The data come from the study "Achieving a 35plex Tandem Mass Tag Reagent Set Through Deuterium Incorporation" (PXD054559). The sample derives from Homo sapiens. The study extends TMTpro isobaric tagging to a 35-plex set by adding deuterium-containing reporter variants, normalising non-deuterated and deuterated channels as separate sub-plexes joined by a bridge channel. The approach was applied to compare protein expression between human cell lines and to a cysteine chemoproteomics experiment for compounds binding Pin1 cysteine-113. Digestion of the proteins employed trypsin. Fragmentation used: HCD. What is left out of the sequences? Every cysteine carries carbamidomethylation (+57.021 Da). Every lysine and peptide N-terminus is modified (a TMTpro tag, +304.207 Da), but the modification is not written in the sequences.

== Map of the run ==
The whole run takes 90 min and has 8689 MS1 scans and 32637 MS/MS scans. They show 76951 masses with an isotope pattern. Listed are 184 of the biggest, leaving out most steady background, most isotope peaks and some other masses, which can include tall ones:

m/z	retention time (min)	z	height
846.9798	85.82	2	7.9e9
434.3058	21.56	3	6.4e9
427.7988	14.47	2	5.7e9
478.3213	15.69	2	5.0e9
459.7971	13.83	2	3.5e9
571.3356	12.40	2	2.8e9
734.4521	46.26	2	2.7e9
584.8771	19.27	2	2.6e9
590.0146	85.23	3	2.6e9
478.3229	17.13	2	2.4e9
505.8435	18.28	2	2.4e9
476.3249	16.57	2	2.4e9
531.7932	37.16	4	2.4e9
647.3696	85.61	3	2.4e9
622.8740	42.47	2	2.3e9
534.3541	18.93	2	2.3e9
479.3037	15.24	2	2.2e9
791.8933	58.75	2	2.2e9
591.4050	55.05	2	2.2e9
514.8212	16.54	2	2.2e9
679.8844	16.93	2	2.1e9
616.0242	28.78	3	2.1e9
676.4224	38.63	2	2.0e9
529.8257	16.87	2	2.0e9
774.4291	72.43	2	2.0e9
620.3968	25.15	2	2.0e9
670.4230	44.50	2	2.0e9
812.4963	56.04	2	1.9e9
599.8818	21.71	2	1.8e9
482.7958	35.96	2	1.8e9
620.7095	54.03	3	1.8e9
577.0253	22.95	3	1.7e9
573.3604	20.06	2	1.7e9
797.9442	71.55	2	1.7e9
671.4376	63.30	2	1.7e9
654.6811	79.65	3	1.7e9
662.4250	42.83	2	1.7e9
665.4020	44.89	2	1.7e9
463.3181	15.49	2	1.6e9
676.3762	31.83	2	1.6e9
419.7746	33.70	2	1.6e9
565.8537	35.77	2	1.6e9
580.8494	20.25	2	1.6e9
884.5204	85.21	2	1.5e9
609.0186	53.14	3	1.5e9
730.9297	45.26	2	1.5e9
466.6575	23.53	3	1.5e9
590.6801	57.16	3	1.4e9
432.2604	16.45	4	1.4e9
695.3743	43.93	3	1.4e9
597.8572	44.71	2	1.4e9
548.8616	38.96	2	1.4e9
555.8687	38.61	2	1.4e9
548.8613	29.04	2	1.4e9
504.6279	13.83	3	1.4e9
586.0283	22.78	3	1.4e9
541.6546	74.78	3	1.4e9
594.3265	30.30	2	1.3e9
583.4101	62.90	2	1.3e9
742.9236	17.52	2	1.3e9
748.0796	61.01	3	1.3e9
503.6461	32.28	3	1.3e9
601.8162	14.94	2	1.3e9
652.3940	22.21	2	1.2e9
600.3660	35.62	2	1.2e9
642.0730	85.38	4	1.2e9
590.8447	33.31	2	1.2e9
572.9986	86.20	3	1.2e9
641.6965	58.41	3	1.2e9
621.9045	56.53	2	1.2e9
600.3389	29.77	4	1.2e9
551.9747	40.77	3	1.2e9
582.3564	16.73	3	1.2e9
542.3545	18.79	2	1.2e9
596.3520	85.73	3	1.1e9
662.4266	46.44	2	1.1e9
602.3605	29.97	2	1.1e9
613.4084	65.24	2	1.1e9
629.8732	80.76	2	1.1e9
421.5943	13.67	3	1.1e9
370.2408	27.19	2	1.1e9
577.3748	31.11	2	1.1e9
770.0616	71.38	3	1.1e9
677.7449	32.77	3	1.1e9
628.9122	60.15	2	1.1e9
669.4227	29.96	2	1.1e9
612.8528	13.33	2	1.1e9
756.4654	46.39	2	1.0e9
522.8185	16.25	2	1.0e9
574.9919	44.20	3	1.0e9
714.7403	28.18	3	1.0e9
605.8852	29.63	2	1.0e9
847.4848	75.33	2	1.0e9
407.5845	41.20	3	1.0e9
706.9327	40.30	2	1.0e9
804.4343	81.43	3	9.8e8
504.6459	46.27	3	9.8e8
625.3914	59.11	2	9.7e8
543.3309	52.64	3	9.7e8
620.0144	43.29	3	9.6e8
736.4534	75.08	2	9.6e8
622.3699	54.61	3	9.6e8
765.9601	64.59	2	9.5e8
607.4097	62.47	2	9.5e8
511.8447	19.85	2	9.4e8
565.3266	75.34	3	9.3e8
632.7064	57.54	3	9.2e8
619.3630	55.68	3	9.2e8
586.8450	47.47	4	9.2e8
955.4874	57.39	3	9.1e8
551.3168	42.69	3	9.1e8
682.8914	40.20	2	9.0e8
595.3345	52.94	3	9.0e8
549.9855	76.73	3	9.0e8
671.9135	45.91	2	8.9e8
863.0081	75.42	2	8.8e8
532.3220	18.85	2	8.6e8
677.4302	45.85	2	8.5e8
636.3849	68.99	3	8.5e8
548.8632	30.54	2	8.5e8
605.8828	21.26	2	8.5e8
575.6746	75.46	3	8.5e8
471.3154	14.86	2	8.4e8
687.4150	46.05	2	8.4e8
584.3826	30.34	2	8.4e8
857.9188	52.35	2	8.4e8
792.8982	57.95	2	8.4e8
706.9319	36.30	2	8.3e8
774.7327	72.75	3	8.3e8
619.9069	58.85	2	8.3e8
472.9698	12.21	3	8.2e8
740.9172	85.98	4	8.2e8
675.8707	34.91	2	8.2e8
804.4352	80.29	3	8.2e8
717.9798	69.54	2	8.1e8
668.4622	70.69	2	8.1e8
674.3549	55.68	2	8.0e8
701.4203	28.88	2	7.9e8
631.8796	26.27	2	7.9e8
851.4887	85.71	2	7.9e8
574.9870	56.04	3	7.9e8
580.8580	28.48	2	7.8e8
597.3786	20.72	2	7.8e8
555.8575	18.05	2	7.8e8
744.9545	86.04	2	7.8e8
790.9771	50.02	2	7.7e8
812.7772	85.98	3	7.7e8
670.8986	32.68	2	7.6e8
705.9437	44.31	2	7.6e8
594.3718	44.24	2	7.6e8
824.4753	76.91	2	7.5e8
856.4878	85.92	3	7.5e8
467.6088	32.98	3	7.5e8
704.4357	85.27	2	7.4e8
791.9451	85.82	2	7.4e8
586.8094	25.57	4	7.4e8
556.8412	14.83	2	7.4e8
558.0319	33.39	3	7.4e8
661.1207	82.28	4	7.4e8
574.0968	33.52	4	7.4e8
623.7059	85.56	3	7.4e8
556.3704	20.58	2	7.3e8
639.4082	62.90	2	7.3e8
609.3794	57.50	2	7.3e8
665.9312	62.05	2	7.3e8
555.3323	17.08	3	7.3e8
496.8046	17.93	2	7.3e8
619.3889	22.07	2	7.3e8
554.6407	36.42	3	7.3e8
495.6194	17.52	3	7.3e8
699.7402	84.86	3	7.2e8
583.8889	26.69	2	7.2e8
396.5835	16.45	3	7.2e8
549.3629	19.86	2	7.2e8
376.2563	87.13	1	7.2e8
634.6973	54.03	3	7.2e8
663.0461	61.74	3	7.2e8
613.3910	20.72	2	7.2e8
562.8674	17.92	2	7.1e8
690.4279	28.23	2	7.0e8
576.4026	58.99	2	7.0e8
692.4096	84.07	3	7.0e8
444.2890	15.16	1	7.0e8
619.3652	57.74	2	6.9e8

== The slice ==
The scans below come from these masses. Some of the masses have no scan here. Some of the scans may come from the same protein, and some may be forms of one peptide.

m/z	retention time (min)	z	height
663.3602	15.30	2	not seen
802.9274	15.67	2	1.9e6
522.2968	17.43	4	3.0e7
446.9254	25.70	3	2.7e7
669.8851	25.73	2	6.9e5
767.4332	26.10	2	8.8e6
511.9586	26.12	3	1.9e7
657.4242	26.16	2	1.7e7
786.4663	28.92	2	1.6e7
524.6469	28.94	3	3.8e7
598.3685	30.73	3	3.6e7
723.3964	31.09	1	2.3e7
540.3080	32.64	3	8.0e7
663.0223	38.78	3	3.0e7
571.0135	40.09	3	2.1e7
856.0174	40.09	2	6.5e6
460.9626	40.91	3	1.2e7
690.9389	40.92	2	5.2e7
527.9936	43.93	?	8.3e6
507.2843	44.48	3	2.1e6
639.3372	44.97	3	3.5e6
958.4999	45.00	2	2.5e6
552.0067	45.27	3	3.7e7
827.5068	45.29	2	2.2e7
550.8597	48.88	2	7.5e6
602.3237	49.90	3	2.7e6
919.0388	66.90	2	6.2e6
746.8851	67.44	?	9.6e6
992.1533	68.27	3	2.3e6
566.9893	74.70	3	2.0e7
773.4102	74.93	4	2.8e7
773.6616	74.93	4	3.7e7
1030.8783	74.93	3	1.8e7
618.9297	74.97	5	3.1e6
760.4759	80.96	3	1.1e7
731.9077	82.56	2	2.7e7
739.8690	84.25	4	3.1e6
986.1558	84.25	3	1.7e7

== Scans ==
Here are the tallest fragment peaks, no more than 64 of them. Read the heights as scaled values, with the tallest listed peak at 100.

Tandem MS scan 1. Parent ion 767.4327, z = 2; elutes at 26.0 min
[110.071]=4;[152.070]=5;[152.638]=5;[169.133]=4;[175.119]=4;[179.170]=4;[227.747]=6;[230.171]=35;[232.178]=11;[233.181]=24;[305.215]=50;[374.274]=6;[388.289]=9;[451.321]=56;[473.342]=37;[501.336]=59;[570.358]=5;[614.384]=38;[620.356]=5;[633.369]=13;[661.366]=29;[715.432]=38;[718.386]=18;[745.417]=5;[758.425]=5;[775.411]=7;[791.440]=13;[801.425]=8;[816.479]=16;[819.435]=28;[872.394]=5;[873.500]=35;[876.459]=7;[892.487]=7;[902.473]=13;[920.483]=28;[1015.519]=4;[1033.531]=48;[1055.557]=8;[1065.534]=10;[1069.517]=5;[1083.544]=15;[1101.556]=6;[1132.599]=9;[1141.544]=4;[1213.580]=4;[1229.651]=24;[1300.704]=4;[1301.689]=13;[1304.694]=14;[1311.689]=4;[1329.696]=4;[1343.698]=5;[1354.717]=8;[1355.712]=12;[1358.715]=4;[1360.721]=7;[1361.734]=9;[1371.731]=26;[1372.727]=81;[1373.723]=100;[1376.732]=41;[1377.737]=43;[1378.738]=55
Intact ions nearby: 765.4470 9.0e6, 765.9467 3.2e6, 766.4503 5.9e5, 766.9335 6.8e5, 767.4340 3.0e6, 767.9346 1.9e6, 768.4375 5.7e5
ID: PVCGTTYK
P(correct): 0.99
Lower-ranked matches: none close
Assigned peaks: 501.34 b2; 451.32 y1; 305.22 whole tag; 1033.53 y6; 715.43 y3; 614.38 y2; 473.34 a2; 873.50 y5; 661.37 b3; 819.44 b5; 920.48 b6; 718.39 b4; 816.48 y4; 1083.54 b7; 633.37 a3; 902.47 b6-H2O; 791.44 a5; 1065.53 b7-H2O; 1132.60 y7; 1055.56 a7; 801.43 b5-H2O; 892.49 a6; 374.27 a1; 758.43 prec-H2O²⁺; 1015.52 y6-H2O

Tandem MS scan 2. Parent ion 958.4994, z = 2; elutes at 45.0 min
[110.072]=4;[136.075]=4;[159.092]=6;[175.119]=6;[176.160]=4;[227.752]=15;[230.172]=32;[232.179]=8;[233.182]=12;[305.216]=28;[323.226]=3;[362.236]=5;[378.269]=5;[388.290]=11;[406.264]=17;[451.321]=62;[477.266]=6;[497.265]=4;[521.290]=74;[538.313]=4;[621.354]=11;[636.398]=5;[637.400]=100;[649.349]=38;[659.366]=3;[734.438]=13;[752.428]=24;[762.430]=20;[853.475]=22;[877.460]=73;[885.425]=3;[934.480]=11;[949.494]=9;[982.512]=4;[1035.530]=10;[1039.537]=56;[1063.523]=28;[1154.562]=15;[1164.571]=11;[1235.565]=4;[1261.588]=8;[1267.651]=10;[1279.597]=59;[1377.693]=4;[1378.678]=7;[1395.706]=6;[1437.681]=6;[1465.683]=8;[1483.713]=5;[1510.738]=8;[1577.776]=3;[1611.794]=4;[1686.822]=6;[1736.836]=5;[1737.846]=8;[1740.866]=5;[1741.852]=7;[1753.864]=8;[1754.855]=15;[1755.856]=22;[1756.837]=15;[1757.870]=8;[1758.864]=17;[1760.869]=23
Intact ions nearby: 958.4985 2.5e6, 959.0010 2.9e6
ID: TDQLDGETDWK
P(correct): 0.99
Lower-ranked matches: none close
Assigned peaks: 637.40 y2; 521.29 b2; 877.46 b5; 451.32 y1; 1279.60 b9; 1039.54 y6; 649.35 b3; 1063.52 b7; 305.22 whole tag; 752.43 y3; 853.48 y4; 762.43 b4; 406.26 b1; 1154.56 y7; 734.44 a4; 621.35 a3; 1164.57 b8; 934.48 b6; 1267.65 y8; 1035.53 a7; 949.49 prec-H2O²⁺; 1510.74 y10; 1261.59 b9-H2O; 1465.68 b10; 1378.68 y9-NH3; 1395.71 y9; 1437.68 a10; 159.09 imm(W); 378.27 a1; 982.51 y5; 1377.69 y9-H2O

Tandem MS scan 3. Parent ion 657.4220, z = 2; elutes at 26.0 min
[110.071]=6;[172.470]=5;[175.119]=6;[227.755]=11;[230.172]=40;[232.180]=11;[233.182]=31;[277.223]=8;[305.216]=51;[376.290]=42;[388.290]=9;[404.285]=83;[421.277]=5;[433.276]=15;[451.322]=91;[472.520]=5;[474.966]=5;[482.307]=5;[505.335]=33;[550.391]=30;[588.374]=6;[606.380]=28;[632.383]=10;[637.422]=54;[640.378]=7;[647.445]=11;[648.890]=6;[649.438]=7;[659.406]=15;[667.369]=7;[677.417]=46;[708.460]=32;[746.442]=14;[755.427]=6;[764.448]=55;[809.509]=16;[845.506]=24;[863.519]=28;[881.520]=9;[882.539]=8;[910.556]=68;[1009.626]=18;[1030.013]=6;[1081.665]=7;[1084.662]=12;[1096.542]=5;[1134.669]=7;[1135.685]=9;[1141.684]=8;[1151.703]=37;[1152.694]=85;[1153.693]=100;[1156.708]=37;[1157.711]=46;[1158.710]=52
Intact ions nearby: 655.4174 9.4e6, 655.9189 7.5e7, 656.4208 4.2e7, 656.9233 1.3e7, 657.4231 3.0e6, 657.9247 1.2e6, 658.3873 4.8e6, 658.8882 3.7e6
ID: VTTASVK
P(correct): 0.90
Lower-ranked matches: none close
Assigned peaks: 451.32 y1; 404.29 b1; 910.56 y6; 764.45 b5; 637.42 y3; 305.22 whole tag; 677.42 b4; 376.29 a1; 505.34 b2; 708.46 y4; 550.39 y2; 863.52 b6; 606.38 b3; 845.51 b6-H2O; 809.51 y5; 659.41 b4-H2O; 746.44 b5-H2O; 588.37 b3-H2O

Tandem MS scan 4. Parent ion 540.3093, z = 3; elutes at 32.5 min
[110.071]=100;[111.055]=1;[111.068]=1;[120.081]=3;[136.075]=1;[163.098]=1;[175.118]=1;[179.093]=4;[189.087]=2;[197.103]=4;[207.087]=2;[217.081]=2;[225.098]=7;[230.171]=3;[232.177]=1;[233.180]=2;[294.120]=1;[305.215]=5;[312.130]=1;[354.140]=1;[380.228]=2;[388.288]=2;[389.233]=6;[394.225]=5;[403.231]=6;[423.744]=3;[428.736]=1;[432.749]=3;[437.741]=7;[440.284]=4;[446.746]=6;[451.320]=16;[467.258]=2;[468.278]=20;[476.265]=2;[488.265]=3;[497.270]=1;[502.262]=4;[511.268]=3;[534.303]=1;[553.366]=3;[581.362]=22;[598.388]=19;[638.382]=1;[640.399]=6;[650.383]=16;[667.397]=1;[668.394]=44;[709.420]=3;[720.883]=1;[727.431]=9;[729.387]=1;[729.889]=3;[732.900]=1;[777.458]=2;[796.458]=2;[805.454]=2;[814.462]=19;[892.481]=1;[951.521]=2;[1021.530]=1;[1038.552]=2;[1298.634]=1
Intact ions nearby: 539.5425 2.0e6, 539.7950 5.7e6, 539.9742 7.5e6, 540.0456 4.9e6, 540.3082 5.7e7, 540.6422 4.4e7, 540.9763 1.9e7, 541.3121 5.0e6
ID: YLSHSEFK
P(correct): 0.99
Lower-ranked matches: none close
Assigned peaks: 110.07 imm(H); 668.39 b3; 581.36 b2; 468.28 b1; 598.39 y2; 814.46 y4; 650.38 b3-H2O; 451.32 y1; 727.43 y3; 225.10 int. SH; 437.74 b5-H2O²⁺; 403.23 b4²⁺; 640.40 a3; 446.75 b5²⁺; 305.22 whole tag; 394.23 b4-H2O²⁺; 440.28 a1; 197.10 int. SH-CO; 502.26 b6-H2O²⁺; 120.08 imm(F); 709.42 y3-H2O; 511.27 b6²⁺; 553.37 a2; 189.09 int. SE-CO; 467.26 y5-H2O²⁺; 207.09 int. SH-H2O; 796.46 y4-H2O; 951.52 y5; 476.27 y5²⁺; 777.46 a4; 1038.55 y6; 217.08 int. SE; 805.45 b4; 136.08 imm(Y); 534.30 prec-H2O³⁺; 1021.53 b6; 294.12 int. SHS-H2O; 892.48 b5; 354.14 int. HSE; 312.13 int. SHS

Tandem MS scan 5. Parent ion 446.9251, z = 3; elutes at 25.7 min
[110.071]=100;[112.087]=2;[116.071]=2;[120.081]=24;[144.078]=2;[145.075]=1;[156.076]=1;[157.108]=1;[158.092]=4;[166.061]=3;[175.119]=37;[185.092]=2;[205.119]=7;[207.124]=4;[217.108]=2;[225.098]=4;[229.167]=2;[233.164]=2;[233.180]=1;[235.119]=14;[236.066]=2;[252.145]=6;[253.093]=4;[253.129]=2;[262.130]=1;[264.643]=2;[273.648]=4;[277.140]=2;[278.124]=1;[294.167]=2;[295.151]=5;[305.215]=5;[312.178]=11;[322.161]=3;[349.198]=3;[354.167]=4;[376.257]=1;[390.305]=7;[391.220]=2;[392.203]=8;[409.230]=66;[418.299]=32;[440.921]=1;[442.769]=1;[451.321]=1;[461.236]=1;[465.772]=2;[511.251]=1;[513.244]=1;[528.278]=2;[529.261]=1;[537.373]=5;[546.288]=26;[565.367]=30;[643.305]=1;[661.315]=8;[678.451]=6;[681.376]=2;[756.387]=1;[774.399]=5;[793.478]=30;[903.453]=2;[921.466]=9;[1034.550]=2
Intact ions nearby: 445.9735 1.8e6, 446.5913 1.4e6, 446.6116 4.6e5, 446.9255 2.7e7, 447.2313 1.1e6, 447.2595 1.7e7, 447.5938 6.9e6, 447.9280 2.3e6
ID: LFLDHPHR
P(correct): 0.99
Lower-ranked matches: none close
Assigned peaks: 110.07 imm(H); 409.23 y3; 175.12 y1; 418.30 b1; 793.48 b4; 565.37 b2; 546.29 y4; 120.08 imm(F); 235.12 int. HP; 312.18 y2; 921.47 y7; 661.32 y5; 392.20 y3-NH3; 390.31 a1; 205.12 y3²⁺; 678.45 b3; 295.15 y2-NH3; 305.22 whole tag; 774.40 y6; 537.37 a2; 207.12 int. HP-CO; 273.65 y4²⁺; 253.09 int. DH; 158.09 y1-NH3; 225.10 int. DH-CO; 391.22 y3-H2O; 903.45 y7-H2O; 528.28 y4-H2O; 112.09 imm(R-NH3); 465.77 b5²⁺; 294.17 y2-H2O; 461.24 y7²⁺; 513.24 int. FLDH; 157.11 y1-H2O; 440.92 prec-H2O³⁺; 529.26 y4-NH3; 756.39 y6-H2O; 643.31 y5-H2O

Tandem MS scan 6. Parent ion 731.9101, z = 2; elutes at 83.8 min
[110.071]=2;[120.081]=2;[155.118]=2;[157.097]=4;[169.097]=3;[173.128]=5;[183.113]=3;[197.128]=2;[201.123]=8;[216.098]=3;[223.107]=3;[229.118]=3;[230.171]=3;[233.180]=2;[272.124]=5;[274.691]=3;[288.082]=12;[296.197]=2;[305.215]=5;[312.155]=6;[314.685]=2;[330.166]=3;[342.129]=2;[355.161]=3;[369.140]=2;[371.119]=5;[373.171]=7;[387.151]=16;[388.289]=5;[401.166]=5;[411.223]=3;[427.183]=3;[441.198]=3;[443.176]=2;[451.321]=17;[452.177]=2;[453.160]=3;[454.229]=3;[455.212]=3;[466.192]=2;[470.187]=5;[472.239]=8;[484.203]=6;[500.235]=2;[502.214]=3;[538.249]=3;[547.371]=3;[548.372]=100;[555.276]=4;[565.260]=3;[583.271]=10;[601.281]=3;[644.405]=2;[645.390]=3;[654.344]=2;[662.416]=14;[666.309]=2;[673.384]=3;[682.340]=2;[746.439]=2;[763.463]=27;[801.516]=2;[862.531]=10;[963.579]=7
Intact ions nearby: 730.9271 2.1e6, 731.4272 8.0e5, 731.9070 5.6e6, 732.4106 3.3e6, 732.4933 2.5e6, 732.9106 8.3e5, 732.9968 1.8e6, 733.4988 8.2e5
ID: none found

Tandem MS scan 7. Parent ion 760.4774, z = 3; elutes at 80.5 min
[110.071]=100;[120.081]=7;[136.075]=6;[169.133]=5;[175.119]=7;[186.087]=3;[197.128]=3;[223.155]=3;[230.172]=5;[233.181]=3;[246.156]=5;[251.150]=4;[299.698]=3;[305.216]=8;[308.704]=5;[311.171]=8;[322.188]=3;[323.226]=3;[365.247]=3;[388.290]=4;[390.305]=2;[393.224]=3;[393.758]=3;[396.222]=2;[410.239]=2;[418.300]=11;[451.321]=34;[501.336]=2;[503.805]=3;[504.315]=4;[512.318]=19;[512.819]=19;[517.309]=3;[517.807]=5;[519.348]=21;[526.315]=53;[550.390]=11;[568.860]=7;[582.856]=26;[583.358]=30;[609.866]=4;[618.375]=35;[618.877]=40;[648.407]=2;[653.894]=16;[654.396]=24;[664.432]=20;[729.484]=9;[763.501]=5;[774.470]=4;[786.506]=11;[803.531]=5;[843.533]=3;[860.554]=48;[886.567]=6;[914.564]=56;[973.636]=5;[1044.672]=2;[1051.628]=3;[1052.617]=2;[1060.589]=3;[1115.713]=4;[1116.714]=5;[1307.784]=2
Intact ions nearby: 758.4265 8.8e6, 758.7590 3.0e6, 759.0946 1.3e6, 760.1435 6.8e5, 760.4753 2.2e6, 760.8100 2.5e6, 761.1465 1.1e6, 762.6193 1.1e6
ID: LTPLGQHLAALPVNVK
P(correct): 0.99
Lower-ranked matches: none close
Assigned peaks: 110.07 imm(H); 914.56 b6; 526.32 b7²⁺; 860.55 y5; 618.88 b9²⁺ M+1; 618.38 b9²⁺; 451.32 y1; 583.36 b8²⁺ M+1; 582.86 b8²⁺; 654.40 b10²⁺ M+1; 519.35 b2; 664.43 y3; 653.89 b10²⁺; 418.30 b1; 550.39 y2; 786.51 b5; 729.48 b4; 311.17 int. PVN; 305.22 whole tag; 886.57 a6; 973.64 y6; 169.13 int. PV-CO; 517.81 b7-NH3²⁺; 763.50 y4; 1116.71 y8 M+1; 251.15 int. HL; 609.87 b9-NH3²⁺; 1115.71 y8; 517.31 b7-H2O²⁺; 197.13 int. PV; 322.19 int. HLA; 843.53 y5-NH3; 393.22 int. HLAA; 223.16 int. HL-CO; 1051.63 b7; 186.09 int. GQ; 1044.67 y7; 390.31 a1; 501.34 b2-H2O; 410.24 int. PVNV; 396.22 int. PLGQ

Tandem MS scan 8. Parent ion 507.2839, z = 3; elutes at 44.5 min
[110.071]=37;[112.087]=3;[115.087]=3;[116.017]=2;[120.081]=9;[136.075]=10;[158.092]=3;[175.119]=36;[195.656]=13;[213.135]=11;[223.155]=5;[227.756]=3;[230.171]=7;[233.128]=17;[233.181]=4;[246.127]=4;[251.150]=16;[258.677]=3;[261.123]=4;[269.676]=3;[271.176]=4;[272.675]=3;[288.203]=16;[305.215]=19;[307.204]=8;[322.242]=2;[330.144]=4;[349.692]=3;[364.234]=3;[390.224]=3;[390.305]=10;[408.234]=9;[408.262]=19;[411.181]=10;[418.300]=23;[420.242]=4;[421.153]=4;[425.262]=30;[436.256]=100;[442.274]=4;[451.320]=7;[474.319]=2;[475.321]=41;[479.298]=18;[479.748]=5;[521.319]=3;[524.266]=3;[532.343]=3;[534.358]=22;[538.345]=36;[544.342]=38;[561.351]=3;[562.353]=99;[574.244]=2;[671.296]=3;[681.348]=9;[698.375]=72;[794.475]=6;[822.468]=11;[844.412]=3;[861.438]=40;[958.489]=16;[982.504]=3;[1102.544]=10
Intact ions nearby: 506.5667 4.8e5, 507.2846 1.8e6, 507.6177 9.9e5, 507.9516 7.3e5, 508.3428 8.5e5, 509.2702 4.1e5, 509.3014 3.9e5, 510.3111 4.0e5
ID: IGSPYCLHLR
P(correct): 0.99
Lower-ranked matches: none close
Assigned peaks: 562.35 b3; 698.38 y5; 475.32 b2; 861.44 y6; 544.34 b3-H2O; 110.07 imm(H); 175.12 y1; 538.35 y4; 425.26 y3; 418.30 b1; 534.36 a3; 305.22 whole tag; 233.13 int. PY-CO; 251.15 int. LH; 958.49 y7; 288.20 y2; 822.47 b5; 213.14 y3²⁺; 411.18 int. CLH; 1102.54 y9; 390.31 a1; 136.08 imm(Y); 681.35 y5-NH3; 408.23 y3-NH3; 794.48 a5; 223.16 int. LH-CO; 479.75 y7²⁺; 261.12 int. PY; 421.15 int. PYC; 271.18 y2-NH3; 524.27 int. CLHL; 349.69 y5²⁺; 982.50 b6; 158.09 y1-NH3; 521.32 y4-NH3; 671.30 int. PYCLH; 364.23 int. LHL; 269.68 y4²⁺; 844.41 y6-NH3; 112.09 imm(R-NH3); 574.24 int. YCLH

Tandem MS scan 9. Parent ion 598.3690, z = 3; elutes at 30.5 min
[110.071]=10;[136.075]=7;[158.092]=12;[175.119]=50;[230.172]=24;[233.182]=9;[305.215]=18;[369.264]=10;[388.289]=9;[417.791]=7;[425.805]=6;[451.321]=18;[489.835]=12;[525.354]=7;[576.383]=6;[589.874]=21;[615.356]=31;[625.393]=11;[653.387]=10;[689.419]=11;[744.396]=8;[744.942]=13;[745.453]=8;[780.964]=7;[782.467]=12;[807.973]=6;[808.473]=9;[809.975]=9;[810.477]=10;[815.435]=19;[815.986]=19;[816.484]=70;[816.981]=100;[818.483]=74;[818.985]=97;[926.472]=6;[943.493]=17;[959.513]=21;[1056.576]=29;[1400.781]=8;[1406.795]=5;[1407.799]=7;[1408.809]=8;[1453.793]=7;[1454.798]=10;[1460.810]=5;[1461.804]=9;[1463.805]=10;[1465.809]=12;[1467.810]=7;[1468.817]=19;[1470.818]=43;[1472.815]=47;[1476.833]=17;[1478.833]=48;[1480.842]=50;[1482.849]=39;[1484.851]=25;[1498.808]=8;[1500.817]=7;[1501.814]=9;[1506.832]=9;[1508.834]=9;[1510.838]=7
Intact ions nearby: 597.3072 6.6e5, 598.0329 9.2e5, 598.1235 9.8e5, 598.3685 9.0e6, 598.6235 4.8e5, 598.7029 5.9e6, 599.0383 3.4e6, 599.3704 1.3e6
ID: KIDPDQTVIR
P(correct): 0.50
Lower-ranked matches: none close
Assigned peaks: 175.12 y1; 1056.58 y9; 305.22 whole tag; 943.49 y8; 744.94 b8-NH3²⁺; 158.09 y1-NH3; 653.39 b6²⁺; 810.48 b9²⁺ M+1; 369.26 b1²⁺; 809.98 b9²⁺; 1408.81 b7 M+2; 1407.80 b7 M+1; 425.81 b2²⁺; 926.47 y8-NH3; 1406.80 b7

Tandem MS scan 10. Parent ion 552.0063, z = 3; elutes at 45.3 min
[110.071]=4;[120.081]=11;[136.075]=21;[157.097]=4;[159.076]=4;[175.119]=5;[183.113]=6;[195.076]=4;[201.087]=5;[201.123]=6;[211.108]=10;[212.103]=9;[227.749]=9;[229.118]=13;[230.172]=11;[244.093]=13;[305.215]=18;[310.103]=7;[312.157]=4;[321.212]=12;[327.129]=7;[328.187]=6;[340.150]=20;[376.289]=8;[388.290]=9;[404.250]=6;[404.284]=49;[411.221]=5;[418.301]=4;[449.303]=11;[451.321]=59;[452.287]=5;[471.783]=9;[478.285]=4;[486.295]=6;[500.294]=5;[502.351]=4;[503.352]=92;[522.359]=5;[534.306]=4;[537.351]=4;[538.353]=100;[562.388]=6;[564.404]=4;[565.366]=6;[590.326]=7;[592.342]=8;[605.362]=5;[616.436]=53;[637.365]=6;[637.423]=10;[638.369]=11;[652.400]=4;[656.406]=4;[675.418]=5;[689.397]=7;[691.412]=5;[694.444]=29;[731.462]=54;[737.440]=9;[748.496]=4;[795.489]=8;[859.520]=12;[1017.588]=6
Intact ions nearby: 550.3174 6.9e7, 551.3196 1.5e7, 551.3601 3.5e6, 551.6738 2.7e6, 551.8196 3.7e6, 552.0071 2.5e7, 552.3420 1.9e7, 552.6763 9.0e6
ID: VVLDQTGVSK
P(correct): 0.99
Lower-ranked matches: none close
Assigned peaks: 538.35 y2; 503.35 b2; 451.32 y1; 731.46 b4; 616.44 b3; 404.28 b1; 694.44 y4; 305.22 whole tag; 244.09 int. DQ; 229.12 int. LD; 859.52 b5; 637.42 y3; 376.29 a1; 795.49 y5; 328.19 int. VLD; 201.12 int. LD-CO; 1017.59 b7; 159.08 int. TG; 157.10 int. GV

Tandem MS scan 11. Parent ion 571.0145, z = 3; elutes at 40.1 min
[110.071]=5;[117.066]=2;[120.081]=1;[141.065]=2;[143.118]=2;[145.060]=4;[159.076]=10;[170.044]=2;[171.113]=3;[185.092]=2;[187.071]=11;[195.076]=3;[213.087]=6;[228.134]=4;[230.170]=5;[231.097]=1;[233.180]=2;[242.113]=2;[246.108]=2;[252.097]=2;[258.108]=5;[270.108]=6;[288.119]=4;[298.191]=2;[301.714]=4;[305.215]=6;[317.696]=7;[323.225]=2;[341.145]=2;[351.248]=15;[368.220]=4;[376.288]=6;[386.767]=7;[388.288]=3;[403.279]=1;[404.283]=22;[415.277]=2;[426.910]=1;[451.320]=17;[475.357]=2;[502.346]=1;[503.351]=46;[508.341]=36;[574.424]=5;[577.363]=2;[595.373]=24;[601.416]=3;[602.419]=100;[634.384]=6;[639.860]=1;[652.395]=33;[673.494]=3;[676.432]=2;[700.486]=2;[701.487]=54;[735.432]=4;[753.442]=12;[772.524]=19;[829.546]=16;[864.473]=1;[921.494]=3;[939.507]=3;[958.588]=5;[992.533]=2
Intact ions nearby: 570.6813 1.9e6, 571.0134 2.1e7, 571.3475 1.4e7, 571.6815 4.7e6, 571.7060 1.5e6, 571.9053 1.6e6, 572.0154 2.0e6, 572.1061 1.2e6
ID: VVVVAGETGSGK
P(correct): 0.99
Lower-ranked matches: none close
Assigned peaks: 602.42 b3; 701.49 b4; 503.35 b2; 508.34 y2; 652.40 y4; 595.37 y3; 404.28 b1; 772.52 b5; 451.32 y1; 829.55 b6; 753.44 y5; 187.07 int. GE; 159.08 int. TG; 317.70 y4-H2O²⁺; 305.22 whole tag; 270.11 int. GET-H2O; 634.38 y4-H2O; 376.29 a1; 213.09 int. ET-H2O; 958.59 b7; 258.11 int. AGE; 574.42 a3; 735.43 y5-H2O; 145.06 int. GS; 228.13 int. VAG; 368.22 y5-H2O²⁺; 288.12 int. GET; 171.11 int. VA; 921.49 y7-H2O; 673.49 a4; 939.51 y7; 117.07 int. GS-CO; 141.07 int. TG-H2O; 577.36 y3-H2O; 992.53 y8-H2O; 475.36 a2; 298.19 y3²⁺; 246.11 int. TGS; 143.12 int. VA-CO; 231.10 int. ET; 864.47 y6-H2O

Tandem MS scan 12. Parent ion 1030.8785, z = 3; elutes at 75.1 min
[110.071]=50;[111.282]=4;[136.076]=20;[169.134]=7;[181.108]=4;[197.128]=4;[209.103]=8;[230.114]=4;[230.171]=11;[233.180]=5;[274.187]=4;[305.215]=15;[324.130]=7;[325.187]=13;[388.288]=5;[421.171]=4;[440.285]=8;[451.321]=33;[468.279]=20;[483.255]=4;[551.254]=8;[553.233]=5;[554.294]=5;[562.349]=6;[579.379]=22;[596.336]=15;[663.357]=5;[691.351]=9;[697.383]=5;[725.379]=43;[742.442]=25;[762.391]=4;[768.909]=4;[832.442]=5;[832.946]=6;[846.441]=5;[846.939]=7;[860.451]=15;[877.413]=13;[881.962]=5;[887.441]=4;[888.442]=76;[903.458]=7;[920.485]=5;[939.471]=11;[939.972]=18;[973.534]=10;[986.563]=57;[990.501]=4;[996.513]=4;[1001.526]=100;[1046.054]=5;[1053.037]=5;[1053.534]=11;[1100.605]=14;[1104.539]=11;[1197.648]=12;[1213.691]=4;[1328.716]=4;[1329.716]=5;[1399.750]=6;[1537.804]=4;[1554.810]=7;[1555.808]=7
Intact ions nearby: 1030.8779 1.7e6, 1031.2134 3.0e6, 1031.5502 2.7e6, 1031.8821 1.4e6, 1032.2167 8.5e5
ID: YQEYIPVQTGAHADLNPFYQK
P(correct): 0.99
Lower-ranked matches: none close
Assigned peaks: 1001.53 b5; 888.44 b4; 986.56 y5; 110.07 imm(H); 725.38 b3; 451.32 y1; 742.44 y3; 579.38 y2; 468.28 b1; 136.08 imm(Y); 939.97 b14²⁺ M+1; 305.22 whole tag; 596.34 b2; 860.45 a4; 1100.61 y6; 325.19 int. PVQ; 1197.65 b7; 939.47 b14²⁺; 1053.53 b16²⁺ M+1; 973.53 a5; 209.10 int. AH; 440.29 a1; 169.13 int. PV-CO; 846.94 b12²⁺ M+1; 1555.81 b11 M+1; 324.13 int. HAD; 1554.81 b11; 562.35 y2-NH3; 1399.75 y9; 832.95 y12²⁺; 846.44 b12²⁺; 1053.04 b16²⁺; 554.29 int. PVQTGA; 881.96 b13²⁺; 1329.72 y8 M+1; 697.38 a3; 1213.69 y7; 1328.72 y8; 181.11 int. AH-CO; 768.91 y10²⁺; 421.17 int. QEY; 197.13 int. PV; 483.26 int. PVQTG; 230.11 int. QT

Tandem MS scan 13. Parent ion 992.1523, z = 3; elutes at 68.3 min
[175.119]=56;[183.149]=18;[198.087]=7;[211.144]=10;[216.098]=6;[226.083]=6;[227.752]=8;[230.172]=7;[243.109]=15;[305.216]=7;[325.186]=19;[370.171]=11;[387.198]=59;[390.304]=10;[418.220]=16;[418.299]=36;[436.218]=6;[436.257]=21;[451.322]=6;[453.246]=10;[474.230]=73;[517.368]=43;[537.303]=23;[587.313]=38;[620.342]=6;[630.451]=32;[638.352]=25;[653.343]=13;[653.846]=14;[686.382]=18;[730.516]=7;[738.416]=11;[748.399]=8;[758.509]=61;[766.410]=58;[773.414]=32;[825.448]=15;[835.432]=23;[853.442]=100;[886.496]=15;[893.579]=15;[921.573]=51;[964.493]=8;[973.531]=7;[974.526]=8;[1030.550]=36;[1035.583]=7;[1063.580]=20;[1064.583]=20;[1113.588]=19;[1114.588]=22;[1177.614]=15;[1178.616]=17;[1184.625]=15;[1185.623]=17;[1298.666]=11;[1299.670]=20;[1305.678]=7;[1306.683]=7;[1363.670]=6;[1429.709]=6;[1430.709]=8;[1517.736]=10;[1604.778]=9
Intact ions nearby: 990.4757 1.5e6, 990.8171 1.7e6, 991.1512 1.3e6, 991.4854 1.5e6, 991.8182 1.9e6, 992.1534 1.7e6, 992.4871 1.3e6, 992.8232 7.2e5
ID: MTTQSPLNQSSMN(deam)AM(ox)GSLSVLSPDR at M+1
P(correct): 0.40
Lower-ranked matches: MTTQSPLNQSSMNAM(ox)GSLSVLSPDR at M+2 0.25; MTTQSPLNQSSM(ox)NAMGSLSVLSPDR at M+2 0.25
Assigned peaks (best match): 853.44 b5; 474.23 y4; 387.20 y3; 766.41 b4; 175.12 y1; 587.31 y5; 1030.55 y10; 773.41 y7; 638.35 b3; 835.43 b5-H2O; 537.30 b2; 1114.59 y11-CH4SO M+1; 436.26 b1; 1064.58 b7 M+1; 1063.58 b7; 325.19 int. PLN; 1113.59 y11-CH4SO; 183.15 int. PL-CO; 686.38 y6; 1178.62 b8 M+1; 1185.62 y12-CH4SO M+1; 1177.61 b8; 1184.63 y12-CH4SO; 825.45 a5; 886.50 y8; 243.11 int. NQ; 370.17 y3-NH3; 738.42 a4; 453.25 int. PLNQ; 211.14 int. PL; 748.40 b4-H2O; 974.53 y9 M+1; 305.22 whole tag; 1306.68 b9 M+1; 1035.58 a7; 1305.68 b9; 973.53 y9; 198.09 int. QS-H2O; 620.34 b3-H2O; 216.10 int. QS

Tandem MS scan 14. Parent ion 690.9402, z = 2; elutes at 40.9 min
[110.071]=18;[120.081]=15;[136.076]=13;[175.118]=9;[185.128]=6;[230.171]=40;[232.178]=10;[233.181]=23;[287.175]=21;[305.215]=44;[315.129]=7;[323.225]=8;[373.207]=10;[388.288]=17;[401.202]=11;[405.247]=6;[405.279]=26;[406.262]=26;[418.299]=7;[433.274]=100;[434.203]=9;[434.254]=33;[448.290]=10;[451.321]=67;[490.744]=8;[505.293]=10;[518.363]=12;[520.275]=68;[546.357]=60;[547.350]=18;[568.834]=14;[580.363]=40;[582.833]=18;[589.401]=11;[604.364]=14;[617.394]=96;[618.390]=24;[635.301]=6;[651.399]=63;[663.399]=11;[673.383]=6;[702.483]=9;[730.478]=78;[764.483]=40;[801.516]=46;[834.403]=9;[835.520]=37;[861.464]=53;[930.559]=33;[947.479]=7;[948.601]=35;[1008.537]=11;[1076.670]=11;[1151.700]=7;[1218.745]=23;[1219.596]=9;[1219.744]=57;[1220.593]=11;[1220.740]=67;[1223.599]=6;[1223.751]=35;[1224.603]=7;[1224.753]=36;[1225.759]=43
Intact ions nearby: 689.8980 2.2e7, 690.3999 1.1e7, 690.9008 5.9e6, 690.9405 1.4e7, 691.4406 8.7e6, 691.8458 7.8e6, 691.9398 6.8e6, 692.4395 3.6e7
ID: QLALAEK
P(correct): 0.95
Lower-ranked matches: none close
Assigned peaks: 433.27 b1; 617.39 b3; 730.48 b4; 451.32 y1; 651.40 y3; 546.36 b2; 801.52 b5; 305.22 whole tag; 764.48 y4; 580.36 y2; 835.52 y5; 948.60 y6; 930.56 b6; 405.28 a1; 518.36 a2; 589.40 a3; 702.48 a4; 185.13 int. LA

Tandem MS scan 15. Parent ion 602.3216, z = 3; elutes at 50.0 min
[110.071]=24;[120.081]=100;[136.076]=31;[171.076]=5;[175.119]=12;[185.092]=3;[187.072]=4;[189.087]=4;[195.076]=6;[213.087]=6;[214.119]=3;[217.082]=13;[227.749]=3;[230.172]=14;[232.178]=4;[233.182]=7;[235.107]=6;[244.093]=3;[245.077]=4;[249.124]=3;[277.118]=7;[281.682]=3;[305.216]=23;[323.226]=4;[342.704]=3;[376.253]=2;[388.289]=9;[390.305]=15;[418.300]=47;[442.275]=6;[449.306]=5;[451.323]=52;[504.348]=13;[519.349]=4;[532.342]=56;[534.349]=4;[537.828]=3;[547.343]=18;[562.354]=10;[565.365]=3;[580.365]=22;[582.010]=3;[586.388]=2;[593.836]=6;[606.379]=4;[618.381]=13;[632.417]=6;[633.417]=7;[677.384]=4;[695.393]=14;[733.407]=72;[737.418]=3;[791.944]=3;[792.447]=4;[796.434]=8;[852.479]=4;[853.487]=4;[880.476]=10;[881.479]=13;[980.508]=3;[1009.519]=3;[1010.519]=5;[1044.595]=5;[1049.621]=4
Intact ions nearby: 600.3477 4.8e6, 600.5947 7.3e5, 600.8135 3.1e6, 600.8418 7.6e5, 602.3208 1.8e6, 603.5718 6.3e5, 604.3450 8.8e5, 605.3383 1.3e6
ID: LEADFETDEK
P(correct): 0.99
Lower-ranked matches: none close
Assigned peaks: 120.08 imm(F); 733.41 b4; 451.32 y1; 418.30 b1; 305.22 whole tag; 580.37 y2; 547.34 b2; 390.31 a1; 695.39 y3; 217.08 int. TD; 618.38 b3; 880.48 b5; 562.35 y2-H2O; 796.43 y4; 277.12 int. FE; 187.07 int. AD; 189.09 int. TD-CO; 245.08 int. DE; 519.35 a2; 853.49 a5 M+1; 852.48 a5; 677.38 y3-H2O; 281.68 y2-H2O²⁺; 1009.52 b6; 249.12 int. FE-CO

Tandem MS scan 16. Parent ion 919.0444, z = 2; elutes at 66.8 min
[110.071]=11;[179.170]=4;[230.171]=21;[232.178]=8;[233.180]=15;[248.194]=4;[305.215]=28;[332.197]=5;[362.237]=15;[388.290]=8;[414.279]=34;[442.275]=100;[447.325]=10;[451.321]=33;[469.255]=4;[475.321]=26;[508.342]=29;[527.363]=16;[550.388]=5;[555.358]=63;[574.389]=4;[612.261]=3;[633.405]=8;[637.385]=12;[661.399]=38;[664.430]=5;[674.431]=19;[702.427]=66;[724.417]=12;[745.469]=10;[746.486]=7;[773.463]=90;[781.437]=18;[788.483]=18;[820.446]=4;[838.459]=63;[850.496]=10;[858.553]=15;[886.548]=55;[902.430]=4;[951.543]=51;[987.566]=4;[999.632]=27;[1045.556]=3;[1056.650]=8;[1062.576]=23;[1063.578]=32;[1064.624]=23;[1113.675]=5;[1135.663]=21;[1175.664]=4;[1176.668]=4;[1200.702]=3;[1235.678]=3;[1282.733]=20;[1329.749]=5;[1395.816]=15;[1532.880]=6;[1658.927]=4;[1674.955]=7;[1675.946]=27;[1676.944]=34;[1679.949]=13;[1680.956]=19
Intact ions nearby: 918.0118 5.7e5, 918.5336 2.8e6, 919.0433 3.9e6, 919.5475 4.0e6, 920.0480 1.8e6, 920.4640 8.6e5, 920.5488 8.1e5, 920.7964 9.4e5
ID: HLFAILGGSEGK
P(correct): 0.99
Lower-ranked matches: none close
Assigned peaks: 442.28 b1; 773.46 b4; 702.43 b3; 838.46 y6; 555.36 b2; 886.55 b5; 951.54 y7; 414.28 a1; 451.32 y1; 508.34 y2; 305.22 whole tag; 999.63 b6; 1064.62 y8; 1135.66 y9; 1282.73 y10; 674.43 a3; 781.44 y5; 527.36 a2; 1395.82 y11; 858.55 a5; 724.42 y4; 637.39 y3; 110.07 imm(H); 745.47 a4; 1056.65 b7; 332.20 int. LFA; 1329.75 b10; 1113.68 b8; 820.45 y6-H2O; 1200.70 b9

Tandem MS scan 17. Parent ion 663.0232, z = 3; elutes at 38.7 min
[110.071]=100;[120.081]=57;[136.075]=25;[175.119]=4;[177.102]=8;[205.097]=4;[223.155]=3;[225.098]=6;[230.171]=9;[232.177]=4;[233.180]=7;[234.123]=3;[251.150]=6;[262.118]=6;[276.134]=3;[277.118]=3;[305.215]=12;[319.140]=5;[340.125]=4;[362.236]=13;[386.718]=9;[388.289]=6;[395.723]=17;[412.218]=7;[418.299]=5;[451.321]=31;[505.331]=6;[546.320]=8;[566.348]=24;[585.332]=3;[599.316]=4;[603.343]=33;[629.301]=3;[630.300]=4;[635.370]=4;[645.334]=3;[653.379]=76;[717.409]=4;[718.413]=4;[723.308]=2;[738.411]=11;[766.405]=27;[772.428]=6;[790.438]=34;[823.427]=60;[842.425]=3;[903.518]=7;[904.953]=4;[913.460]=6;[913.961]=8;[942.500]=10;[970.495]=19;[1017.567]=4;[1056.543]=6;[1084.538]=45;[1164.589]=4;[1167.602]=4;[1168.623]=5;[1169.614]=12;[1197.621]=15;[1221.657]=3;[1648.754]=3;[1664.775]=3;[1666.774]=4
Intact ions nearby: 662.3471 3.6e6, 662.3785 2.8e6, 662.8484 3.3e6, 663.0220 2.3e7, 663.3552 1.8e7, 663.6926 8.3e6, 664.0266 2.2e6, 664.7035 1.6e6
ID: GPSGYGFNLHSDK
P(correct): 0.99
Lower-ranked matches: none close
Assigned peaks: 110.07 imm(H); 653.38 y3; 823.43 b6; 120.08 imm(F); 1084.54 b8; 790.44 y4; 603.34 b4; 451.32 y1; 766.41 b5; 136.08 imm(Y); 566.35 y2; 970.50 b7; 395.72 y4²⁺; 1197.62 b9; 362.24 b1; 305.22 whole tag; 738.41 a5; 942.50 a7; 386.72 y4-H2O²⁺; 546.32 b3; 177.10 int. GF-CO; 903.52 y5; 225.10 int. HS; 262.12 int. FN; 1056.54 a8; 772.43 y4-H2O; 251.15 int. LH; 319.14 int. GFN; 205.10 int. GF; 1017.57 y6; 635.37 y3-H2O; 340.13 int. HSD; 223.16 int. LH-CO; 1221.66 y8; 234.12 int. FN-CO; 585.33 b4-H2O

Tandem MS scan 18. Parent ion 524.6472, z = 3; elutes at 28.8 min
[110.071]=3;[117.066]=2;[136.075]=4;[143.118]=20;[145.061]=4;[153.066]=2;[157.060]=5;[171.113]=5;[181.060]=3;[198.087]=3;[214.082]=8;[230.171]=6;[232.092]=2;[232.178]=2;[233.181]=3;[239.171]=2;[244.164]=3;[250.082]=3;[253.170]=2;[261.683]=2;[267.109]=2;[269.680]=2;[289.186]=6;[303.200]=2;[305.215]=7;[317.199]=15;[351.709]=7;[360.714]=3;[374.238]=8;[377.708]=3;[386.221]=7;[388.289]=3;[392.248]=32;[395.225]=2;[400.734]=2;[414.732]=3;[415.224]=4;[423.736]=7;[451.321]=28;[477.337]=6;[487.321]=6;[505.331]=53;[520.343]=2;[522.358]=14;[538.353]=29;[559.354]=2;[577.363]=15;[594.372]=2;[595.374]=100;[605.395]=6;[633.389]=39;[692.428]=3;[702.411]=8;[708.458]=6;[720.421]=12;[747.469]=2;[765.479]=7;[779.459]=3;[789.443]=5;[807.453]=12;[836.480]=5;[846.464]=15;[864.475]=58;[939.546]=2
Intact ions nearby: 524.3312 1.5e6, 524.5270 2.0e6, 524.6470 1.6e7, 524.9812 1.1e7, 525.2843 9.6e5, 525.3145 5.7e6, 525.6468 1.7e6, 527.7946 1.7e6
ID: SLQSSGIGSK
P(correct): 0.99
Lower-ranked matches: none close
Assigned peaks: 595.37 y3; 864.48 b6; 505.33 b2; 633.39 b3; 392.25 b1; 538.35 y2; 451.32 y1; 143.12 int. GI-CO; 846.46 b6-H2O; 577.36 y3-H2O; 720.42 b4; 807.45 b5; 702.41 b4-H2O; 374.24 y5-H2O²⁺; 214.08 int. SSG-H2O; 305.22 whole tag; 765.48 y5; 477.34 a2; 487.32 b2-H2O; 708.46 y4; 289.19 y3-H2O²⁺; 605.40 a3; 789.44 b5-H2O; 171.11 int. GI; 836.48 a6; 145.06 int. SG; 779.46 a5; 692.43 a4; 117.07 int. SG-CO; 939.55 y7; 520.34 y2-H2O; 269.68 y2²⁺; 747.47 y5-H2O; 232.09 int. SSG

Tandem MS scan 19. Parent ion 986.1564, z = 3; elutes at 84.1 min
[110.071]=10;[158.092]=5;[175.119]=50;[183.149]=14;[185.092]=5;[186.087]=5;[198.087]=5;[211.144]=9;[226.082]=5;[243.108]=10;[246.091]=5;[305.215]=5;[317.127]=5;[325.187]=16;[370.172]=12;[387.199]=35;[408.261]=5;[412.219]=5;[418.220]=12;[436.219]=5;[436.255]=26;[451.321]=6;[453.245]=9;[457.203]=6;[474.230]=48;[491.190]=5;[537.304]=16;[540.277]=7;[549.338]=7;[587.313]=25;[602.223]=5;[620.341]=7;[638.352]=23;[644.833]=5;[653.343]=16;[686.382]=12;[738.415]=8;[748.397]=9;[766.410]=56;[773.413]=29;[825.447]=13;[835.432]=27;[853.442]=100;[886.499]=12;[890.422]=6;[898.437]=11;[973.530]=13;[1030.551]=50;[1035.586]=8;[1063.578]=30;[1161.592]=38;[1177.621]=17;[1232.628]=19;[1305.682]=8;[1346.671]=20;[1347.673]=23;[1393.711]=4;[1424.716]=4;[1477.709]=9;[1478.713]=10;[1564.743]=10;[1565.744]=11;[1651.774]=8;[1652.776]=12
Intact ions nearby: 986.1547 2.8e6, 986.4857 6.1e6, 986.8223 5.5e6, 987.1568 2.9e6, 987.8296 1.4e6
ID: MTTQSPLNQSSMNAMGSLSVLSPDR
P(correct): 0.99
Lower-ranked matches: none close
Assigned peaks: 853.44 b5; 766.41 b4; 1030.55 y10; 175.12 y1; 474.23 y4; 1161.59 y11; 387.20 y3; 1063.58 b7; 773.41 y7; 835.43 b5-H2O; 436.26 b1; 587.31 y5; 1347.67 y13 M+1; 638.35 b3; 1346.67 y13; 1232.63 y12; 1177.62 b8; 537.30 b2; 325.19 int. PLN; 183.15 int. PL-CO; 973.53 y9; 825.45 a5; 1652.78 y16 M+1; 370.17 y3-NH3; 686.38 y6; 886.50 y8; 1565.74 y15 M+1; 1564.74 y15; 243.11 int. NQ; 1478.71 y14 M+1; 211.14 int. PL; 453.25 int. PLNQ; 1477.71 y14; 748.40 b4-H2O; 1305.68 b9; 738.42 a4; 1651.77 y16; 1035.59 a7; 540.28 int. PLNQS; 620.34 b3-H2O; 457.20 y4-NH3; 890.42 y17²⁺; 158.09 y1-NH3; 305.22 whole tag; 408.26 a1; 246.09 int. MN; 317.13 int. MNA; 412.22 int. SPLN; 185.09 int. SP; 186.09 int. NA

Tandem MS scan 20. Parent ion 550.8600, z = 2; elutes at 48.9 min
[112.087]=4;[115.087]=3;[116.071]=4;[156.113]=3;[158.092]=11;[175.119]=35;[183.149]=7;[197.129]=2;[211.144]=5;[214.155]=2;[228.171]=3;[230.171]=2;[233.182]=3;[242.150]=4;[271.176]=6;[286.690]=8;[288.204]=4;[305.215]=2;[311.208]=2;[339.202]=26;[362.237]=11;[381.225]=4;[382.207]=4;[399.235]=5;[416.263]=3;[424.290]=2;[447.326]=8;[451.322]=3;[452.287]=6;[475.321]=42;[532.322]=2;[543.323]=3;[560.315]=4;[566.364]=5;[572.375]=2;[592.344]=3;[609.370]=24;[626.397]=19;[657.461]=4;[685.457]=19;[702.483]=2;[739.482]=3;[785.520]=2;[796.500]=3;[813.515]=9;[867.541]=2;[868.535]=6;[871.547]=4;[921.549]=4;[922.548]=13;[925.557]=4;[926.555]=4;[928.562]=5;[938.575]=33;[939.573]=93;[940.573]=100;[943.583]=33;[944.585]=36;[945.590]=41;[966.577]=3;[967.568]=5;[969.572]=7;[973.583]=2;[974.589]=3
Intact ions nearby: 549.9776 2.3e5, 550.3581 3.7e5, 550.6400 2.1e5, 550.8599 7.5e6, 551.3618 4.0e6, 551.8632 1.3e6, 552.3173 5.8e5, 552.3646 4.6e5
ID: GIPLQLR
P(correct): 0.98
Lower-ranked matches: none close
Assigned peaks: 475.32 b2; 175.12 y1; 339.20 int. PLQ; 609.37 y5-NH3; 685.46 b4; 626.40 y5; 362.24 b1; 158.09 y1-NH3; 813.52 b5; 447.33 a2; 452.29 int. IPLQ; 271.18 y2-NH3; 399.24 y3-NH3; 288.20 y2; 657.46 a4; 112.09 imm(R-NH3); 796.50 b5-NH3; 739.48 y6; 416.26 y3; 305.22 whole tag; 572.38 b3; 785.52 a5

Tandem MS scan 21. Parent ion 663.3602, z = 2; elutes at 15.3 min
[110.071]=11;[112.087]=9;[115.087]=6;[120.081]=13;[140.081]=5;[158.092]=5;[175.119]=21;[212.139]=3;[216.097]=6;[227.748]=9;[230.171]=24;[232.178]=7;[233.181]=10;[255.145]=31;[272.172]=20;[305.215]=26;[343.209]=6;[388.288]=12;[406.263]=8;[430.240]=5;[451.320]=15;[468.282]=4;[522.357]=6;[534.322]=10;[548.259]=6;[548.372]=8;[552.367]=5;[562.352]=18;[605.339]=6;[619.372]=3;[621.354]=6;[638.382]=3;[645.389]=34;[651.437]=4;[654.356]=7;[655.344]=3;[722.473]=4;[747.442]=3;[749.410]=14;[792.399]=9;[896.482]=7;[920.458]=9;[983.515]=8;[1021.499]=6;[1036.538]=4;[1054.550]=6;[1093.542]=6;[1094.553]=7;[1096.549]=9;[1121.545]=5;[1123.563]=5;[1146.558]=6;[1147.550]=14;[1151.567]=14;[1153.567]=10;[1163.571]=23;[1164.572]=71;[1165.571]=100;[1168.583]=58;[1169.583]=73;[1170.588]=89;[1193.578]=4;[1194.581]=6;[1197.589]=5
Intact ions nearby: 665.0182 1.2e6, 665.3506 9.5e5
ID: TQSQFSAPR
P(correct): 0.99
Lower-ranked matches: none close
Assigned peaks: 255.15 y2-NH3; 305.22 whole tag; 175.12 y1; 272.17 y2; 749.41 b4; 120.08 imm(F); 534.32 b2; 792.40 y7; 112.09 imm(R-NH3); 920.46 y8; 406.26 b1; 983.52 b6; 896.48 b5; 654.36 prec-H2O²⁺; 343.21 y3; 1054.55 b7; 621.35 b3; 158.09 y1-NH3; 430.24 y4; 1036.54 b7-H2O

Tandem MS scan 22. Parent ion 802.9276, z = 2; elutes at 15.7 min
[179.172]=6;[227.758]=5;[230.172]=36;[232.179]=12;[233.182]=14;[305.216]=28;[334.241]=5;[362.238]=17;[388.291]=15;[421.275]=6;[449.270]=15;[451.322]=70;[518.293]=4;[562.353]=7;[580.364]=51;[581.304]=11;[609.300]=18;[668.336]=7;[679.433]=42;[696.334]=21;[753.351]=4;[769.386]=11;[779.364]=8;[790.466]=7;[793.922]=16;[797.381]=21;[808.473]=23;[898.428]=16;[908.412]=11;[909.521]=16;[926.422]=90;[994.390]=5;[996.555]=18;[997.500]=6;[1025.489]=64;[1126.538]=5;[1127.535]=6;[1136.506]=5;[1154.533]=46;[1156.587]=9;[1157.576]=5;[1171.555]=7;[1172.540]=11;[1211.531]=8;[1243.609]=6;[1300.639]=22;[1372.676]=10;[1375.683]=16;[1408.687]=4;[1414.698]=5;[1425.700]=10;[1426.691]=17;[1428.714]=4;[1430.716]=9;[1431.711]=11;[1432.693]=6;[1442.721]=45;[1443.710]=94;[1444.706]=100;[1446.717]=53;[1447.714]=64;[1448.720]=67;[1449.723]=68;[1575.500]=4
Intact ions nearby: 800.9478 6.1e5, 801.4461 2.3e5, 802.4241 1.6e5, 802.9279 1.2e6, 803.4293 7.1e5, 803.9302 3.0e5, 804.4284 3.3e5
ID: GSCSTEVEK
P(correct): 0.99
Lower-ranked matches: none close
Assigned peaks: 926.42 b6; 451.32 y1; 1025.49 b7; 580.36 y2; 1154.53 b8; 679.43 y3; 305.22 whole tag; 808.47 y4; 696.33 b4; 797.38 b5; 996.56 y6; 609.30 b3; 362.24 b1; 909.52 y5; 793.92 prec-H2O²⁺; 898.43 a6; 449.27 b2; 908.41 b6-H2O; 581.30 a3; 769.39 a5; 1156.59 y7; 779.36 b5-H2O; 668.34 a4; 562.35 y2-H2O; 790.47 y4-H2O; 1243.61 y8; 421.28 a2; 1127.54 a8 M+1; 997.50 a7; 334.24 a1; 1126.54 a8

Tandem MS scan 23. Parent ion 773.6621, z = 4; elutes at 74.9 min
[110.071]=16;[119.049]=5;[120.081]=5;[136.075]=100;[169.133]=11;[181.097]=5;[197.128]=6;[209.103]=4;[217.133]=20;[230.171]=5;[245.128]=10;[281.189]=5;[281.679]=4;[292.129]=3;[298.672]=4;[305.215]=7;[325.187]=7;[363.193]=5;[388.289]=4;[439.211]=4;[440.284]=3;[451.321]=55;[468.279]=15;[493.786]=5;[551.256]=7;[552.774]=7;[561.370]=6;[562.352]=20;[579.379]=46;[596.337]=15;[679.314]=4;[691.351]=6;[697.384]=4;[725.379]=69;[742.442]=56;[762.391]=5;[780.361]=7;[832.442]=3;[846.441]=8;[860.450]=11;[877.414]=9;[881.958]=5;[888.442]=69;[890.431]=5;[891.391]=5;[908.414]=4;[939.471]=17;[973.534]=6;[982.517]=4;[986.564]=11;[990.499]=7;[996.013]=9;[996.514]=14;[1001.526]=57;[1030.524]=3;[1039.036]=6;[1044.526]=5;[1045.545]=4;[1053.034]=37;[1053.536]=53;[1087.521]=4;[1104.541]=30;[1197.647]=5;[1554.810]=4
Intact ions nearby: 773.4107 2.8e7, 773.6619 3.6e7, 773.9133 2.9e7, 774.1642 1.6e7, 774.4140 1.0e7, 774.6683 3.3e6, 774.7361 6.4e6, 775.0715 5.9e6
ID: YQEYIPVQTGAHADLNPFYQK at M+1
P(correct): 0.99
Lower-ranked matches: none close
Assigned peaks: 136.08 imm(Y); 725.38 b3; 888.44 b4; 1001.53 b5; 742.44 y3; 451.32 y1; 1053.54 b16²⁺ M+1; 579.38 y2; 1053.03 b16²⁺; 562.35 y2-NH3; 217.13 int. PF-CO; 939.47 b14²⁺; 110.07 imm(H); 468.28 b1; 596.34 b2; 996.51 b15²⁺ M+1; 169.13 int. PV-CO; 860.45 a4; 986.56 y5; 245.13 int. PF; 996.01 b15²⁺; 846.44 b12²⁺; 325.19 int. PVQ; 305.22 whole tag; 973.53 a5; 561.37 y2-H2O; 197.13 int. PV; 493.79 y5²⁺; 881.96 b13²⁺; 120.08 imm(F); 1044.53 b16-NH3²⁺; 1197.65 b7; 281.68 y2-NH3²⁺; 1045.55 y16²⁺; 1554.81 b11; 209.10 int. AH; 292.13 int. YQ; 440.28 a1; 832.44 y19³⁺

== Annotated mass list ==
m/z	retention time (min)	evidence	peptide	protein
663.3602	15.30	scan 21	TQSQFSAPR	CAPRIN1
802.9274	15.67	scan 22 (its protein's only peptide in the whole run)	GSCSTEVEK	ATP6V1G1 (rests on one peptide)
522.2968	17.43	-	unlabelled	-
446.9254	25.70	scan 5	LFLDHPHR	GCN1
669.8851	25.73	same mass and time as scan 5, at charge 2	LFLDHPHR	GCN1
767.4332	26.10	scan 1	PVCGTTYK	CAPRIN1
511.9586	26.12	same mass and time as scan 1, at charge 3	PVCGTTYK	CAPRIN1
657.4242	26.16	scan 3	VTTASVK	GCN1
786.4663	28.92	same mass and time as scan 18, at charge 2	SLQSSGIGSK	GCN1
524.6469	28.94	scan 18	SLQSSGIGSK	GCN1
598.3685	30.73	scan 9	KIDPDQTVIR (uncertain)	ZFYVE16, if the peptide is right
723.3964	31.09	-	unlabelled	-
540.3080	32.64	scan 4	YLSHSEFK	GCN1
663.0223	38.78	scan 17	GPSGYGFNLHSDK	NHERF1
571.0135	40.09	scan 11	VVVVAGETGSGK	DHX29
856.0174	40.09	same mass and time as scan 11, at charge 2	VVVVAGETGSGK	DHX29
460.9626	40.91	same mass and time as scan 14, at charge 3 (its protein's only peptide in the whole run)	QLALAEK	RRP36 (rests on one peptide)
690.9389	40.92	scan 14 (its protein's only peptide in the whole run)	QLALAEK	RRP36 (rests on one peptide)
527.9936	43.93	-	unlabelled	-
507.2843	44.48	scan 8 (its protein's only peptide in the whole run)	IGSPYCLHLR	EPB41L5 (rests on one peptide)
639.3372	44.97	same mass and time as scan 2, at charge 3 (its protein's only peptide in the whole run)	TDQLDGETDWK	ATP9B (or a close relative) (rests on one peptide)
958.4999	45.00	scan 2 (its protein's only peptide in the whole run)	TDQLDGETDWK	ATP9B (or a close relative) (rests on one peptide)
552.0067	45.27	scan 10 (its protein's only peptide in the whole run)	VVLDQTGVSK	TRNAU1AP (rests on one peptide)
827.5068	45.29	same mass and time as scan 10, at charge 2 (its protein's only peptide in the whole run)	VVLDQTGVSK	TRNAU1AP (rests on one peptide)
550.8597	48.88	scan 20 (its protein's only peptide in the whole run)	GIPLQLR	USP6NL (rests on one peptide)
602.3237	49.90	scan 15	LEADFETDEK	ZFYVE16
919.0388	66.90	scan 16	HLFAILGGSEGK	GCN1
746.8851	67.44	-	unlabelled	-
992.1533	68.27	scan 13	MTTQSPLNQSSMN(deam)AM(ox)GSLSVLSPDR at M+1 (modification uncertain)	GCN1
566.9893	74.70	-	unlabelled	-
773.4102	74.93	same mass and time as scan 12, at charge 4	YQEYIPVQTGAHADLNPFYQK	DHX29
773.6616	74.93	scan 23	YQEYIPVQTGAHADLNPFYQK at M+1	DHX29
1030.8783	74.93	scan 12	YQEYIPVQTGAHADLNPFYQK	DHX29
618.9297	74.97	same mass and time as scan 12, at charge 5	YQEYIPVQTGAHADLNPFYQK	DHX29
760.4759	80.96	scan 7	LTPLGQHLAALPVNVK	DHX29
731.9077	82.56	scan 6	unlabelled	-
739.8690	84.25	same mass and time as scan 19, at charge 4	MTTQSPLNQSSMNAMGSLSVLSPDR	GCN1
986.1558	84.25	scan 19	MTTQSPLNQSSMNAMGSLSVLSPDR	GCN1

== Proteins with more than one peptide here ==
- Scans 1 and 21: 2 peptides of Caprin-1 (CAPRIN1, Q14444). These scans cover residues 224-231 and 652-660 of its 709 residues.
- Scans 3, 4, 5, 13, 16, 18 and 19: 6 peptides of Stalled ribosome sensor GCN1 (GCN1, Q92616). These scans cover residues 18-24, 92-101, 252-259, 341-352, 549-556 and 713-737 of its 2671 residues.
- Scans 7, 11, 12 and 23: 3 peptides of ATP-dependent RNA helicase DHX29 (DHX29, Q7Z478). These scans cover residues 590-601, 808-828 and 1066-1081 of its 1369 residues.